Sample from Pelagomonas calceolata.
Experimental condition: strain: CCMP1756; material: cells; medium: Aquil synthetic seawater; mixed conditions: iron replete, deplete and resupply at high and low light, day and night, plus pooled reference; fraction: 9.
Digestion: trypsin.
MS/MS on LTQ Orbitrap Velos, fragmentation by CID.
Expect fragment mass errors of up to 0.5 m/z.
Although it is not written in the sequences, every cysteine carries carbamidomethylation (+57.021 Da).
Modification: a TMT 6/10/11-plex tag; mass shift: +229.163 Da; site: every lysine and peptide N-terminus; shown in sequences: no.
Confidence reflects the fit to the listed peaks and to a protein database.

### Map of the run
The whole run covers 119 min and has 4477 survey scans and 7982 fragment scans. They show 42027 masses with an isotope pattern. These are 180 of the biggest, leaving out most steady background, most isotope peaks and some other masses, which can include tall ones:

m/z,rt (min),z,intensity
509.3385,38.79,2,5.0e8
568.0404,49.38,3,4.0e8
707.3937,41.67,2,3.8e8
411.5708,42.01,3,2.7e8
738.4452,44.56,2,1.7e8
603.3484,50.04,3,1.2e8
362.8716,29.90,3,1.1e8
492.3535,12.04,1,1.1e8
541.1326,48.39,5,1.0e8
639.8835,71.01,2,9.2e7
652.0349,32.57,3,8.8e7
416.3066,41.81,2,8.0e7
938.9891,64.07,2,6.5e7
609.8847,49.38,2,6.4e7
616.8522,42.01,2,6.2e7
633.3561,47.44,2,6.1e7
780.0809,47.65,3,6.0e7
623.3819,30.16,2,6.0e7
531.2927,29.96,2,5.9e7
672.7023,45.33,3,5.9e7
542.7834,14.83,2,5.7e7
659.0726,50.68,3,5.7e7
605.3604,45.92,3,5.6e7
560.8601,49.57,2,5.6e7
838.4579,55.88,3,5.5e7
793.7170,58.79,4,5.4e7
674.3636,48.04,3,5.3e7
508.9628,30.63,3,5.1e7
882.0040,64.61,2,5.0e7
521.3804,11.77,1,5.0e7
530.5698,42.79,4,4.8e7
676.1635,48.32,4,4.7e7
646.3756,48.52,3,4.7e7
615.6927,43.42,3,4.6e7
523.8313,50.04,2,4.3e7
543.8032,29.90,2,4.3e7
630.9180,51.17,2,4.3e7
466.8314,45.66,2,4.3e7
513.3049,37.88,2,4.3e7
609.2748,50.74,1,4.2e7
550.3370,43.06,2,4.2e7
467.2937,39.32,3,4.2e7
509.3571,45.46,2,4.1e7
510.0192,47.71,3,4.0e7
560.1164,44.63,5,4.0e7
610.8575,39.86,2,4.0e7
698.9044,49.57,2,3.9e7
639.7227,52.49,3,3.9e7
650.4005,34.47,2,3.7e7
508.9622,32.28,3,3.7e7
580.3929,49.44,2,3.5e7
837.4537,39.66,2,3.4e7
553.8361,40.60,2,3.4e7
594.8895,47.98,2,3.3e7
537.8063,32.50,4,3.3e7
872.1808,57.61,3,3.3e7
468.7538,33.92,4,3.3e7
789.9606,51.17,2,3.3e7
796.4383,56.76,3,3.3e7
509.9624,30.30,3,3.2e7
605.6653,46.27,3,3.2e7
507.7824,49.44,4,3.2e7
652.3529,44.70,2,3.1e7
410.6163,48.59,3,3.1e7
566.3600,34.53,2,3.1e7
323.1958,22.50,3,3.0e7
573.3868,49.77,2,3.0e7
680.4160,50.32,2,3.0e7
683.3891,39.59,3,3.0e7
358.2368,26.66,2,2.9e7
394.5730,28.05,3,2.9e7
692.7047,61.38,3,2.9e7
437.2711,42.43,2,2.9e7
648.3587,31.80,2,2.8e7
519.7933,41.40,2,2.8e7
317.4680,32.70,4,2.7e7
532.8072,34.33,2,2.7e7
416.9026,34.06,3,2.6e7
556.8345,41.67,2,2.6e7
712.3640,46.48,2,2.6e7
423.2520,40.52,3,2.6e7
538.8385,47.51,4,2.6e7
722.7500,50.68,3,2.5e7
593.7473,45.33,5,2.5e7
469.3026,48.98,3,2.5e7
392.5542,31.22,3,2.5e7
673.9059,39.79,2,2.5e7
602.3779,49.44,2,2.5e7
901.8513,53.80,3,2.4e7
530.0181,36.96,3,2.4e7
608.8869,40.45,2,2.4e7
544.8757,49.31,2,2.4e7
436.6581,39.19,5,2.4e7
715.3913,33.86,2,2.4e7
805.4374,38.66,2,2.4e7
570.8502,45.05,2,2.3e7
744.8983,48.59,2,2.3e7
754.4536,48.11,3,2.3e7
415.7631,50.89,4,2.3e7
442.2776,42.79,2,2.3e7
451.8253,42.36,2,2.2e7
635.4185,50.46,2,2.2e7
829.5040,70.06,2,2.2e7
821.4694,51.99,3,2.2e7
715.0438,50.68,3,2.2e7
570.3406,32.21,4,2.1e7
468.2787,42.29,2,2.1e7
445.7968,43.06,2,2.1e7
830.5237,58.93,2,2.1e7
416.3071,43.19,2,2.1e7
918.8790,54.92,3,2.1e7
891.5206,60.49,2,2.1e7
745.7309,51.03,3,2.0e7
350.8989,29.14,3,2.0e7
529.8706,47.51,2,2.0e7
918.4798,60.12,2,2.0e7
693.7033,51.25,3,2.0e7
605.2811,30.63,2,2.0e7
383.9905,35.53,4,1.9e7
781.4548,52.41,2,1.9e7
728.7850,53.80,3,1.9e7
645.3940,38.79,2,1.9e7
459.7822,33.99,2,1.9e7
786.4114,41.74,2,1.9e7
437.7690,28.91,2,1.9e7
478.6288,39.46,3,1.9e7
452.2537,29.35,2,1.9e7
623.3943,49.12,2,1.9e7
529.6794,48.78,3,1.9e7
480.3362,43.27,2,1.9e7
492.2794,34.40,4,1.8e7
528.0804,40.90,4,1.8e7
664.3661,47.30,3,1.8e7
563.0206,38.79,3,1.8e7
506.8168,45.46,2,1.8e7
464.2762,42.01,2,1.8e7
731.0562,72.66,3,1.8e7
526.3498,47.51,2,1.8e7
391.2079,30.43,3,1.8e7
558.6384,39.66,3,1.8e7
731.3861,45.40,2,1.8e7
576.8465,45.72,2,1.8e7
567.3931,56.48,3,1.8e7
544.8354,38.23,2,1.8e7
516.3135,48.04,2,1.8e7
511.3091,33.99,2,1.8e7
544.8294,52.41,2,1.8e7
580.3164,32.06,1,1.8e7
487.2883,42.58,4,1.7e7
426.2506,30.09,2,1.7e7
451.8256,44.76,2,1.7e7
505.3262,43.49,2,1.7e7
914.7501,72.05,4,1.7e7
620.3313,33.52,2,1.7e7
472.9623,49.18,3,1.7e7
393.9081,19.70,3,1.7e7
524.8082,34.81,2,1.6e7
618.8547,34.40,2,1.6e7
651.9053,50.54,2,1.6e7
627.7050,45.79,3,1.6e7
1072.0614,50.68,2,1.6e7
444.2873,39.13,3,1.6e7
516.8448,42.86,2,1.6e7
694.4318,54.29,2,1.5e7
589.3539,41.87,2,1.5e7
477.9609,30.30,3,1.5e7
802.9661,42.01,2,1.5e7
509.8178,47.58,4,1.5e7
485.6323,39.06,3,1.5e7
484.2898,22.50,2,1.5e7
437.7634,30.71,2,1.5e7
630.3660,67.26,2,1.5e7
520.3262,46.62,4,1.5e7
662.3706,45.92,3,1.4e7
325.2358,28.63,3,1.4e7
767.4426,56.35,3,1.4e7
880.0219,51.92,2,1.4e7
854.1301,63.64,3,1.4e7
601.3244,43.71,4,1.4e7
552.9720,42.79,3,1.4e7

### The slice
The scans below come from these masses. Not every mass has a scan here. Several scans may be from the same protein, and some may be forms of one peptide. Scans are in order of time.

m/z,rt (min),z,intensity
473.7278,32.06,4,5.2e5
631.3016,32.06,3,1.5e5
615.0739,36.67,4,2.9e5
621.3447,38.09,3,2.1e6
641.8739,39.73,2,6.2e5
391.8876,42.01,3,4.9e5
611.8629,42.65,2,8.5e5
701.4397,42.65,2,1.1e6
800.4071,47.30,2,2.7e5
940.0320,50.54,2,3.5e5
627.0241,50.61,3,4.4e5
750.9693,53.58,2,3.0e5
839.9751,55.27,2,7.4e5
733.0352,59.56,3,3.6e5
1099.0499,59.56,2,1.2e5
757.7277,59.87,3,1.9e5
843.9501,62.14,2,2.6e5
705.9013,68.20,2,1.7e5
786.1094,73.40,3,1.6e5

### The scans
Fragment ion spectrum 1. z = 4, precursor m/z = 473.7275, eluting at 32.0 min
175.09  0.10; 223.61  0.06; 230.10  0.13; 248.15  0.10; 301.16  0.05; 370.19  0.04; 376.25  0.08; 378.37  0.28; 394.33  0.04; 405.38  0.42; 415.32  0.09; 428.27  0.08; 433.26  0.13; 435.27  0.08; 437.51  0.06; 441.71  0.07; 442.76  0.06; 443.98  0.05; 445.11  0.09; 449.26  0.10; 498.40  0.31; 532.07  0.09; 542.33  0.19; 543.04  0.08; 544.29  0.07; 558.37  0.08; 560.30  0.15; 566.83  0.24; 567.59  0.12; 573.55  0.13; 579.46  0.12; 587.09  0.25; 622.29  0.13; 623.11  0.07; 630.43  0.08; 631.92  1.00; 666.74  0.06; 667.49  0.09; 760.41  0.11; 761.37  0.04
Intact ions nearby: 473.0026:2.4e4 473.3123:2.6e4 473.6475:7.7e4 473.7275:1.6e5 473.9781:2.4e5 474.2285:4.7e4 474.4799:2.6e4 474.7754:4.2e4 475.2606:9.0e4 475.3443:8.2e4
Hits:
* ACVAEHADTFDRDR (fairly high, 90%)
Protein: PCI domain-containing protein (PCAL00307_LOCUS16173, A0A6S8WNT1)
Fragment annotation: y1 (175.09); y3 2+ (223.61); y6 2+ (405.38); y8 2+ (498.40); y9 2+ (566.83); y9 3+ (378.37); y11 3+ (445.11); b1 (301.16); b3 (560.30); b5 (760.41); b6 2+ (449.26); b13 3+ (573.55); y3-H2O (428.27); y4-NH3 (544.29); y10-H2O 2+ (622.29); a2 (433.26); b8 2+ or b3-H2O (542.33); b5 13C (761.37)

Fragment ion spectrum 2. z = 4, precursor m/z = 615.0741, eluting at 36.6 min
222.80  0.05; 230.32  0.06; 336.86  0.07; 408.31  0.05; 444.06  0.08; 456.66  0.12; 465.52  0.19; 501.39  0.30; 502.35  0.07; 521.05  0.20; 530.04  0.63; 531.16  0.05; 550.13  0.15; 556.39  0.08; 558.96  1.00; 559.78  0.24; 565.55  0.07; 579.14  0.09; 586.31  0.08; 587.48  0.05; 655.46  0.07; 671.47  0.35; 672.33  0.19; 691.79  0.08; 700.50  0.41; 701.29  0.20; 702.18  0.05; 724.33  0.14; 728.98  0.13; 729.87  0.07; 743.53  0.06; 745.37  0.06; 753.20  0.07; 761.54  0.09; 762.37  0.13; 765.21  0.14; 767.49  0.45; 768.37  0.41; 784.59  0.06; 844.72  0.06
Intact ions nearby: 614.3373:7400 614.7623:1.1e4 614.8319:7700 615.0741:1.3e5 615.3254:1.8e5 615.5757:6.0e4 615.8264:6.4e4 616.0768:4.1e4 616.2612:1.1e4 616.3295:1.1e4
Hits:
* NKNADDAPDEQEVERLR (high, 99%)
Protein: THO complex subunit 7 homolog (PECAL_1P09380, A0A8J2S3W6)
Fragment annotation: y7 2+ (465.52); y8 2+ (530.04); y11 2+ (671.47); y12 2+ (728.98); y15 3+ (586.31); b3 2+ (408.31); b5 2+ (501.39); b6 2+ (558.96); b9 2+ (700.50); b10 2+ (765.21)

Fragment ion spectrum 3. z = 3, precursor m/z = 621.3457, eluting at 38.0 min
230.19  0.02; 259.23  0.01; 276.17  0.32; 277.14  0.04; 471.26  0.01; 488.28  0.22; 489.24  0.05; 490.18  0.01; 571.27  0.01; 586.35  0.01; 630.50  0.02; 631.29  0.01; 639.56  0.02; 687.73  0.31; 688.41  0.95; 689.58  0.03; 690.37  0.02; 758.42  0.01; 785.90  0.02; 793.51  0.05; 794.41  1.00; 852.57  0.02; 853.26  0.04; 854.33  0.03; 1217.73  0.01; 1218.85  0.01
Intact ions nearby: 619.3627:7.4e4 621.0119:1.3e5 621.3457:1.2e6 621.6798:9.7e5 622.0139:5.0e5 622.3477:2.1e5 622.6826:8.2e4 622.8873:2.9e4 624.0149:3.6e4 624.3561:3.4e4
Hits:
* GQGSMVLKDPDTR (fairly high, 85%)
Protein: Lysine--tRNA ligase (PCAL00307_LOCUS8590, A0A7S3ZT54)
Fragment annotation: y2 (276.17); y4 (488.28); b9 2+ (687.73); b11 2+ (794.41); y4 13C (489.24)

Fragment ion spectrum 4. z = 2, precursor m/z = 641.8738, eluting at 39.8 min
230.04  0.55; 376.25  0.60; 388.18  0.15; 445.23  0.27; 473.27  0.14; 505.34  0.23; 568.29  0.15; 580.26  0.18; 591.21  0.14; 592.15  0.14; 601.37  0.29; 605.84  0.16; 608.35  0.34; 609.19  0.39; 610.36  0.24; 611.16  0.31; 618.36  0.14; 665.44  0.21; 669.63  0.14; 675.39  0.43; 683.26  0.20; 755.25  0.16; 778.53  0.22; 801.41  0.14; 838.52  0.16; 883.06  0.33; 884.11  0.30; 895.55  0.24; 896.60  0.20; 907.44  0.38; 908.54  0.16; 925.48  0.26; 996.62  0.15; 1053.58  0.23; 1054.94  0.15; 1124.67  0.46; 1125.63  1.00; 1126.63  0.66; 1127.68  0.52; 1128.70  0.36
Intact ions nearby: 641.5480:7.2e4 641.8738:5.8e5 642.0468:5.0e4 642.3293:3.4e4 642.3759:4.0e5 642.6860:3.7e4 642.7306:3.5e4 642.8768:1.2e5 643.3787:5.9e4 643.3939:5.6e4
Hits:
* GTGYGLEK (high, 99%)
Protein: 1-deoxy-D-xylulose-5-phosphate synthase (PECAL_5P18390, A0A8J2SUK2)
Fragment annotation: y1 (376.25); y2 (505.34); y3 (618.36); y4 (675.39); y5 (838.52); y6 (895.55); y7 (996.62); b2 (388.18); b3 (445.23); b4 (608.35); b5 (665.44); b6 (778.53); b7 (907.44); y3-NH3 (601.37); b7 13C (908.54)

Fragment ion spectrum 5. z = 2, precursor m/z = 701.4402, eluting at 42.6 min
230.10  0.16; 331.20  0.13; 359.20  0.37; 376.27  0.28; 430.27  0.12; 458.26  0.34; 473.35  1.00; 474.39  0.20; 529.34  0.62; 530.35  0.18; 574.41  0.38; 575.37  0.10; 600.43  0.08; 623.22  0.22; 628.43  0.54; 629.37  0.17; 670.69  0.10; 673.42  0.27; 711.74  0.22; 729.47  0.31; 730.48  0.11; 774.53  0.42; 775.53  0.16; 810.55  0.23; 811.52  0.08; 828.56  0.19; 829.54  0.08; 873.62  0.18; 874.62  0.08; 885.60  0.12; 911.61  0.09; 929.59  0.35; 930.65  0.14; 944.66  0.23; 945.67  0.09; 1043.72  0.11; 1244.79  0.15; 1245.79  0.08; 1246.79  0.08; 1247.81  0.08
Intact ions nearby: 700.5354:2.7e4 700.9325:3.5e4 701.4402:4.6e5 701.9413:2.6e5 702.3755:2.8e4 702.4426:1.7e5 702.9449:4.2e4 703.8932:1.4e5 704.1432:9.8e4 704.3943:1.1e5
Hits:
* EVAVTVTPK (high, 99%)
Protein: Tripeptidyl-peptidase II (PCAL00307_LOCUS17511, A0A7S4A349)
Fragment annotation: y1 (376.27); y2 (473.35); y3 (574.41); y4 (673.42); y5 (774.53); y6 (873.62); y7 (944.66); y8 (1043.72); b1 (359.20); b2 (458.26); b3 (529.34); b4 (628.43); b5 (729.47); b6 (828.56); b7 (929.59); b6-H2O (810.55); b7-H2O (911.61); a1 (331.20); a2 (430.27); a4 (600.43); y2 13C (474.39); b3 13C (530.35); y3 13C (575.37); b4 13C (629.37); b5 13C (730.48); y5 13C (775.53); b6 13C (829.54); y6 13C (874.62); b7 13C (930.65); y7 13C (945.67)

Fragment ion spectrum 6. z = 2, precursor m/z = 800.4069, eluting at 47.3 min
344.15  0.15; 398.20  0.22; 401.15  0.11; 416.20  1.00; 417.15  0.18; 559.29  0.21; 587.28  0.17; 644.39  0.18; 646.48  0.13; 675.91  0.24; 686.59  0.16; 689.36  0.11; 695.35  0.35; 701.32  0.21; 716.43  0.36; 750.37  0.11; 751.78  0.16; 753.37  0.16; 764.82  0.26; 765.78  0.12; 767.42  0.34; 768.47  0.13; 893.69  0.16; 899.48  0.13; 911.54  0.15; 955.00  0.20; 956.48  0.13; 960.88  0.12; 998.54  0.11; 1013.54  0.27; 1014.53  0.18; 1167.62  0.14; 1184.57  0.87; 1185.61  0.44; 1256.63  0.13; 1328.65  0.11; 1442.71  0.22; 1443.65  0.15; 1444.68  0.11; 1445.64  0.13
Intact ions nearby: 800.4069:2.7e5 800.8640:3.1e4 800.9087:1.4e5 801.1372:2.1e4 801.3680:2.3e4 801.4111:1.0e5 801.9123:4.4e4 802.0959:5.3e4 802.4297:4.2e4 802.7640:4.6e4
Hits:
* NGWGGPLSADGSPR (high, 99%)
Protein: NADP-dependent oxidoreductase domain-containing protein (PCAL00307_LOCUS21542, A0A7S4A7C7)
Fragment annotation: y4 (416.20); y7 (689.36); y9 (899.48); y10 (956.48); y11 (1013.54); y13 (1256.63); b1 (344.15); b2 (401.15); b3 (587.28); b4 (644.39); b5 (701.32); b7 (911.54); b8 (998.54); b10 (1184.57); b12 (1328.65); y4-H2O (398.20); b10-NH3 (1167.62); a3 (559.29); y4 13C (417.15); y11 13C (1014.53); b10 13C (1185.61)

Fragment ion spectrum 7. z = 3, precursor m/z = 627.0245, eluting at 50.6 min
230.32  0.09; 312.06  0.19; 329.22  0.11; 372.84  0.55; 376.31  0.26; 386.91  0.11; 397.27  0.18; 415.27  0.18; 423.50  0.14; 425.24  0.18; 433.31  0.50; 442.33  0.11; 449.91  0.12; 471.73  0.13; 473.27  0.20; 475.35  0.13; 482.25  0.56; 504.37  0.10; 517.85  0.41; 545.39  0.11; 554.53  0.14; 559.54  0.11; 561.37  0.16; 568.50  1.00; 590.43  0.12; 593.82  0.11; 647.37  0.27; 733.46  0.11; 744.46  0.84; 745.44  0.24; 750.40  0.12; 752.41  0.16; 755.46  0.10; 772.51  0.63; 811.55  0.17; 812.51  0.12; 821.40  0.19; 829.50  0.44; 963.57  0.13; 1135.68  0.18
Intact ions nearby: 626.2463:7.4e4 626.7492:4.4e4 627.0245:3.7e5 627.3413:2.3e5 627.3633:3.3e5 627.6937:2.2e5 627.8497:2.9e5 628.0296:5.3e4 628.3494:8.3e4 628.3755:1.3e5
Hits:
* VVTGFTEATPGDVK (high, 99%)
Protein: Plastid lipid-associated protein/fibrillin conserved domain-containing protein (PECAL_5P28410, A0A8J2SYW1)
Fragment annotation: y1 (376.31); y2 (475.35); y3 (590.43); y4 (647.37); y5 (744.46); y5 2+ (372.84); y6 2+ (423.50); b1 (329.22); b5 (733.46); b7 (963.57); b7 2+ (482.25); b8 2+ (517.85); b9 (1135.68); b9 2+ (568.50); b13 2+ (752.41); y7-H2O 2+ (449.91); b7-H2O 2+ (473.27); b9-H2O 2+ (559.54); y5 13C (745.44)

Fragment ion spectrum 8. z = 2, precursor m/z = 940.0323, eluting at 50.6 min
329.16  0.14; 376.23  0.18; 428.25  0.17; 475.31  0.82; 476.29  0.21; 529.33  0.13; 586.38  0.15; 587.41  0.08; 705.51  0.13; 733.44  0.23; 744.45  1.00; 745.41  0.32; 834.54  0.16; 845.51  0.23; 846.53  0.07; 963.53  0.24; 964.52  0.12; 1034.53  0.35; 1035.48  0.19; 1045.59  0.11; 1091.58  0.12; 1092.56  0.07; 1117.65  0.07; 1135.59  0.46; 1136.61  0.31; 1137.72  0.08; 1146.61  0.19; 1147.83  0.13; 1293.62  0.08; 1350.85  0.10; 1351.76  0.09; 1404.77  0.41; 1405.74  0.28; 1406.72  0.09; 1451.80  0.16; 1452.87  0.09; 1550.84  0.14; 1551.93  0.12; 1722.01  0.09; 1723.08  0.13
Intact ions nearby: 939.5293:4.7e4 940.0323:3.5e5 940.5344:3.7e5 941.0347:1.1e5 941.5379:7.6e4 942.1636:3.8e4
The same neutral mass as scan 7, at another charge and at about the same time. Recurring here: that scan's b1, b5, b7, b9, y1, y2 and y5.
Hits:
* VVTGFTEATPGDVK (high, 99%)
Protein: Plastid lipid-associated protein/fibrillin conserved domain-containing protein (PECAL_5P28410, A0A8J2SYW1)
Fragment annotation: y1 (376.23); y2 (475.31); y5 (744.45); y6 (845.51); y8 (1045.59); y9 (1146.61); y10 (1293.62); y11 (1350.85); y12 (1451.80); y13 (1550.84); b1 (329.16); b2 (428.25); b3 (529.33); b4 (586.38); b5 (733.44); b6 (834.54); b7 (963.53); b8 (1034.53); b9 (1135.59); b12 (1404.77); b9-H2O (1117.65); a5 (705.51); y2 13C (476.29); y5 13C (745.41); y6 13C (846.53); b7 13C (964.52); b8 13C (1035.48); b9 13C (1136.61); y11 13C (1351.76); b12 13C (1405.74); y12 13C (1452.87); y13 13C (1551.93)

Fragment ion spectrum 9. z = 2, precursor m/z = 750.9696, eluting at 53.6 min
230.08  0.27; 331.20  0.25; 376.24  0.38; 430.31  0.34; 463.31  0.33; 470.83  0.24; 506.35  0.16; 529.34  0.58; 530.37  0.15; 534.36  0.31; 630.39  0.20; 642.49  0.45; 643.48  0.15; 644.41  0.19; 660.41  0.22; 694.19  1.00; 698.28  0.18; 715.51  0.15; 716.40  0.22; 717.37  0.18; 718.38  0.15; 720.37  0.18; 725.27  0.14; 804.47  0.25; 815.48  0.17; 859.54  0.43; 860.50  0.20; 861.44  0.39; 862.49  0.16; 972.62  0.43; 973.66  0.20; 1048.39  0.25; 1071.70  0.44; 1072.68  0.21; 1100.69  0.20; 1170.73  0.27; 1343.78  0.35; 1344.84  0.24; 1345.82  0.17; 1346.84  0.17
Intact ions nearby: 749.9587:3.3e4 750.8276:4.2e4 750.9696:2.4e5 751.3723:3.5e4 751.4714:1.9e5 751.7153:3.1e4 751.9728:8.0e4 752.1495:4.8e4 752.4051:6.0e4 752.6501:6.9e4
Hits:
* TVVLTQSAAILR (high, 99%)
Protein: Glutathione transferase (PECAL_5P10930, A0A8J2SZF7)
Fragment annotation: y6 (630.39); y8 (859.54); y9 (972.62); y10 (1071.70); y11 (1170.73); b1 (331.20); b2 (430.31); b3 (529.34); b4 (642.49); b9 (1100.69); a5 (715.51); b3 13C (530.37); b4 13C (643.48); y8 13C (860.50); y9 13C (973.66); y10 13C (1072.68)

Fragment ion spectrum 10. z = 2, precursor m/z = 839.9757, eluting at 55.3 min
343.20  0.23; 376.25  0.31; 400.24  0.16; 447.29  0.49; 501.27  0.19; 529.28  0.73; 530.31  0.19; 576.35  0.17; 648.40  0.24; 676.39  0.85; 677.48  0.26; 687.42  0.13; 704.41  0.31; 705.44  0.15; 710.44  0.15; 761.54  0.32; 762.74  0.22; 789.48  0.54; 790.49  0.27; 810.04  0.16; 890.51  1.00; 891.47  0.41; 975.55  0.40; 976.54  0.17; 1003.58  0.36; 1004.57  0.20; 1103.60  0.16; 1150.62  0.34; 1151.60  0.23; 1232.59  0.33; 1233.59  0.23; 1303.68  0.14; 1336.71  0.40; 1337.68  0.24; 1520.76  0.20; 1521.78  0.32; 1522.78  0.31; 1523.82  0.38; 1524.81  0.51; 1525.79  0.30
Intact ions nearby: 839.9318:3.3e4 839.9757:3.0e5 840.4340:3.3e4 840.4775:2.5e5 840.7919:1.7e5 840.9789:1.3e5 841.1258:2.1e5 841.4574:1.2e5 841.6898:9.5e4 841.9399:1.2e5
Hits:
* LGEFIGEQEAK (high, 99%)
Protein: Thioredoxin domain-containing protein (PECAL_3P21060, A0A8J2WY28)
Fragment annotation: y1 (376.25); y2 (447.29); y3 (576.35); y4 (704.41); y6 (890.51); y7 (1003.58); y8 (1150.62); y10 (1336.71); b1 (343.20); b2 (400.24); b3 (529.28); b4 (676.39); b5 (789.48); b7 (975.55); b8 (1103.60); b9 (1232.59); b10 (1303.68); y4-NH3 (687.42); a3 (501.27); a4 (648.40); b3 13C (530.31); b4 13C (677.48); y4 13C (705.44); b5 13C (790.49); y6 13C (891.47); b7 13C (976.54); y7 13C (1004.57); y8 13C (1151.60); b9 13C (1233.59); y10 13C (1337.68)

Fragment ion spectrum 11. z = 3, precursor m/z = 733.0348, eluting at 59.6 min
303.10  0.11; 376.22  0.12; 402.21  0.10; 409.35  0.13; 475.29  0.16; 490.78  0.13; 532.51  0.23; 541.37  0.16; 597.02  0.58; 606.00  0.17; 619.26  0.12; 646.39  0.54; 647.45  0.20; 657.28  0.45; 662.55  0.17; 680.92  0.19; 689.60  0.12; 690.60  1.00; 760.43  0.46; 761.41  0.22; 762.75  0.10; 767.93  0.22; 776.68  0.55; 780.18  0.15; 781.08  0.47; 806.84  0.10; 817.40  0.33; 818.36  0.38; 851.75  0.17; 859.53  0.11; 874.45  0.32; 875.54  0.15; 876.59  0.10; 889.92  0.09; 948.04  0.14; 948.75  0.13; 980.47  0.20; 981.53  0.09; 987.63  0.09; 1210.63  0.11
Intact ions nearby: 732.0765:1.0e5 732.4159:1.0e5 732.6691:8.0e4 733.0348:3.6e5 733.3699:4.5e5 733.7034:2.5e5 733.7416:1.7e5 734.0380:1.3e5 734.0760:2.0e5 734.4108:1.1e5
Hits:
* ELCNAYTELNNPFVQR (high, 99%)
Protein: Lysine--tRNA ligase (PCAL00307_LOCUS8590, A0A7S3ZT54)
Fragment annotation: y2 (303.10); y3 (402.21); y5 (646.39); y6 (760.43); y7 (874.45); y8 (987.63); y11 2+ (690.60); b5 (817.40); b5 2+ (409.35); b6 (980.47); b6 2+ (490.78); b7 2+ (541.37); b8 (1210.63); b8 2+ (606.00); b9 2+ (662.55); b11 2+ (776.68); b14 2+ (948.04); b8-H2O 2+ (597.02); y5 13C (647.45); y6 13C (761.41); y7 13C (875.54); b6 13C (981.53)

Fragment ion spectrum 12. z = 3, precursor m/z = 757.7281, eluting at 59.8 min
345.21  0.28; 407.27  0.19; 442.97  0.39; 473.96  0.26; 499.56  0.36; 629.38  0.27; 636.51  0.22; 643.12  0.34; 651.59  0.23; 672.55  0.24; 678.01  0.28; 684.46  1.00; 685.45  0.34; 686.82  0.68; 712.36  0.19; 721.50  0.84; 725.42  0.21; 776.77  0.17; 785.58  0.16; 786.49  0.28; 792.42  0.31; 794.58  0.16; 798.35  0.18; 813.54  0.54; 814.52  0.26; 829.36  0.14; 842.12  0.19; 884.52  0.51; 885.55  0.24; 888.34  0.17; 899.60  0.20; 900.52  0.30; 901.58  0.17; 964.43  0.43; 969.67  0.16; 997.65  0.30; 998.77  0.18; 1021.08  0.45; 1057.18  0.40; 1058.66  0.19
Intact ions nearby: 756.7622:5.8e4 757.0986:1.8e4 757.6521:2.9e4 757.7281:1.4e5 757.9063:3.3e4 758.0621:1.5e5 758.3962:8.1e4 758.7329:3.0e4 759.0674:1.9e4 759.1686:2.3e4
Hits:
* AQAELAALDDGSSEPLELGR (fairly high, 90%)
Protein: Uncharacterized protein (PECAL_4P07650, A0A8J2STS8)
Fragment annotation: y3 (345.21); y6 (684.46); y8 (900.52); b4 (629.38); b7 (884.52); b8 (997.65); b11 2+ (643.12); b12 2+ (686.82); b14 2+ (794.58); b16 2+ (899.60); b17 2+ (964.43); b5-NH3 (725.42); a8 (969.67); y7 2+ or b6 2+ (407.27); b14-H2O 2+ or a6 (785.58); b6 or y7 (813.54); y6 13C (685.45); b7 13C (885.55); y8 13C (901.58); b8 13C (998.77)

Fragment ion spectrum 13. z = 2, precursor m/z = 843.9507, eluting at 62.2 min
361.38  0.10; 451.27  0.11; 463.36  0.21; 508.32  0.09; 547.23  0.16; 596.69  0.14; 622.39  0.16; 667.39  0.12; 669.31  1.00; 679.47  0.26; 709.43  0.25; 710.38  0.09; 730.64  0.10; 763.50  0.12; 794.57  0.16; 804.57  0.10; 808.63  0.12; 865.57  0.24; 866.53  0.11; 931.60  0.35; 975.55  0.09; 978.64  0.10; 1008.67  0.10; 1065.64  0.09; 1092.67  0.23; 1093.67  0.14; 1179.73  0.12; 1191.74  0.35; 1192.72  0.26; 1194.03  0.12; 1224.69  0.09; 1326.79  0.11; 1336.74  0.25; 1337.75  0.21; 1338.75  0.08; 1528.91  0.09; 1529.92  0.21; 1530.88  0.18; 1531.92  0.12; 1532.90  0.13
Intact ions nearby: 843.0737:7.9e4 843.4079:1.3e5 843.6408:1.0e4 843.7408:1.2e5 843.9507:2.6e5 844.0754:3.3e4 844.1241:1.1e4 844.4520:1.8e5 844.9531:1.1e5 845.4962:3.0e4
Hits:
* MFNSLWSESK (high, 99%)
Protein: CSC1/OSCA1-like 7TM region domain-containing protein (PECAL_5P26770, A0A8J2X2U5)
Fragment annotation: y2 (463.36); y4 (679.47); y5 (865.57); y6 (978.64); y7 (1065.64); y8 (1179.73); y9 (1326.79); b1 (361.38); b2 (508.32); b3 (622.39); b4 (709.43); b6 (1008.67); b8 (1224.69); b5-H2O (804.57); b4 13C (710.38); y5 13C (866.53)

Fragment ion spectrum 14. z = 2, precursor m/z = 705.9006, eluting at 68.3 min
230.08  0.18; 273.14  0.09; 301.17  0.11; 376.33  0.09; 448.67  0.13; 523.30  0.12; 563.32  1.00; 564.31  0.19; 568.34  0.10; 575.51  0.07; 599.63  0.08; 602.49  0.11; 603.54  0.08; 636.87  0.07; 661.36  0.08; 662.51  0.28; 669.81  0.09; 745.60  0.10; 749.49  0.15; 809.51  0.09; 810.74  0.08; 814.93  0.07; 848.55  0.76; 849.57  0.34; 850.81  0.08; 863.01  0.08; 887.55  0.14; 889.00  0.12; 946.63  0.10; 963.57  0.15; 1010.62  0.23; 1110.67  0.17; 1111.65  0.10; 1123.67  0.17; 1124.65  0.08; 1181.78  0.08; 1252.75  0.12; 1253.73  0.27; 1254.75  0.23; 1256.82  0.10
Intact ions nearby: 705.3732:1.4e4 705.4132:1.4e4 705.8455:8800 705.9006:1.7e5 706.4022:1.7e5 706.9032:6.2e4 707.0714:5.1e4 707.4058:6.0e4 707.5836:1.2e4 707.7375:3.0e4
Hits:
* AFDVFSGGLLR (high, 99%)
Protein: MYND-type domain-containing protein (PECAL_5P26140, A0A8J2X6J2)
Fragment annotation: y6 (602.49); y7 (749.49); y8 (848.55); y9 (963.57); y10 (1110.67); b1 (301.17); b3 (563.32); b4 (662.51); b5 (809.51); b8 (1010.62); b9 (1123.67); y9-NH3 (946.63); a1 (273.14); b3 13C (564.31); y8 13C (849.57); y10 13C (1111.65); b9 13C (1124.65)

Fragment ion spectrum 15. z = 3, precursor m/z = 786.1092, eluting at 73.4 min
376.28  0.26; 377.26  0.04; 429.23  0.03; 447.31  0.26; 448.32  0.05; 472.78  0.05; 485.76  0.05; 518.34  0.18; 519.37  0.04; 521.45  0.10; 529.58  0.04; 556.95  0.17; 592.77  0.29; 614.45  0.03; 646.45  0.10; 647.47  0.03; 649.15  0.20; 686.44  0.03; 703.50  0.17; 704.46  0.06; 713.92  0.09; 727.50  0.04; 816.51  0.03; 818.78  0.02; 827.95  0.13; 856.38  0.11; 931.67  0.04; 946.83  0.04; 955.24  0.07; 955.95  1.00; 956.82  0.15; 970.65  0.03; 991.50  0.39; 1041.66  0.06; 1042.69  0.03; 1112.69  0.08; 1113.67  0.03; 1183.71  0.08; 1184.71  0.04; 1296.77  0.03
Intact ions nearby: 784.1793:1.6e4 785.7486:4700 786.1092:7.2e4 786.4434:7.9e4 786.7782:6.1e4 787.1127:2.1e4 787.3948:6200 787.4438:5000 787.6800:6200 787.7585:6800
Hits:
* AALELGDAAAALEDLGQAAK (high, 99%)
Protein: Uncharacterized protein (PCAL00307_LOCUS15641, A0A7S4EAK3)
Fragment annotation: y1 (376.28); y2 (447.31); y3 (518.34); y4 (646.45); y5 (703.50); y6 (816.51); y7 (931.67); b4 (614.45); b5 (727.50); b8 (970.65); b9 (1041.66); b9 2+ (521.45); b10 (1112.69); b10 2+ (556.95); b11 (1183.71); b11 2+ (592.77); b12 (1296.77); b12 2+ (649.15); b16 2+ (856.38); b18 2+ (955.95); b19 2+ (991.50); y5-NH3 (686.44); y1 13C (377.26); y2 13C (448.32); y3 13C (519.37); y4 13C (647.47); b10 13C (1113.67); b11 13C (1184.71)

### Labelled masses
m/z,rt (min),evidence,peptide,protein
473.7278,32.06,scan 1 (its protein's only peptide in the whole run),ACVAEHADTFDRDR,PCI domain-containing protein (A0A6S8WNT1) (rests on one peptide)
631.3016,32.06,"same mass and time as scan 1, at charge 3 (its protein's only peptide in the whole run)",ACVAEHADTFDRDR,PCI domain-containing protein (A0A6S8WNT1) (rests on one peptide)
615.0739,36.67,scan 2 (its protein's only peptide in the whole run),NKNADDAPDEQEVERLR,THO complex subunit 7 homolog (A0A8J2S3W6) (rests on one peptide)
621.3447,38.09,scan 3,GQGSMVLKDPDTR,Lysine--tRNA ligase (A0A7S3ZT54)
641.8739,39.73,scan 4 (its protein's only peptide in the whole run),GTGYGLEK,1-deoxy-D-xylulose-5-phosphate synthase (A0A8J2SUK2) (rests on one peptide)
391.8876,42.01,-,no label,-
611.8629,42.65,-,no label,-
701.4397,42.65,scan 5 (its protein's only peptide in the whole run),EVAVTVTPK,Tripeptidyl-peptidase II (A0A7S4A349) (rests on one peptide)
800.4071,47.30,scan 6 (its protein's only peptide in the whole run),NGWGGPLSADGSPR,NADP-dependent oxidoreductase domain-containing protein (A0A7S4A7C7) (rests on one peptide)
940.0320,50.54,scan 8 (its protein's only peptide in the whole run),VVTGFTEATPGDVK,Plastid lipid-associated protein/fibrillin conserved domain-containing protein (A0A8J2SYW1) (rests on one peptide)
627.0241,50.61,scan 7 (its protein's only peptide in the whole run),VVTGFTEATPGDVK,Plastid lipid-associated protein/fibrillin conserved domain-containing protein (A0A8J2SYW1) (rests on one peptide)
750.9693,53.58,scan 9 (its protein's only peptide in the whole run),TVVLTQSAAILR,Glutathione transferase (A0A8J2SZF7) (rests on one peptide)
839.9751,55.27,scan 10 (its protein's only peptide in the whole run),LGEFIGEQEAK,Thioredoxin domain-containing protein (A0A8J2WY28) (rests on one peptide)
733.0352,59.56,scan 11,ELCNAYTELNNPFVQR,Lysine--tRNA ligase (A0A7S3ZT54)
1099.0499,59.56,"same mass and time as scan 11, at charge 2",ELCNAYTELNNPFVQR,Lysine--tRNA ligase (A0A7S3ZT54)
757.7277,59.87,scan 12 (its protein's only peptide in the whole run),AQAELAALDDGSSEPLELGR,Uncharacterized protein (A0A8J2STS8) (rests on one peptide)
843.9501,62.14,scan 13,MFNSLWSESK,CSC1/OSCA1-like 7TM region domain-containing protein (A0A8J2X2U5)
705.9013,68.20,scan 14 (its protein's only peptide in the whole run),AFDVFSGGLLR,MYND-type domain-containing protein (A0A8J2X6J2) (rests on one peptide)
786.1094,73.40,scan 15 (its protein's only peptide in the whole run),AALELGDAAAALEDLGQAAK,Uncharacterized protein (A0A7S4EAK3) (rests on one peptide)

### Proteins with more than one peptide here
- Scans 3 and 11: 2 peptides of Lysine--tRNA ligase (PCAL00307_LOCUS8590, A0A7S3ZT54). These scans cover residues 217-229 and 502-517 of its 619 residues.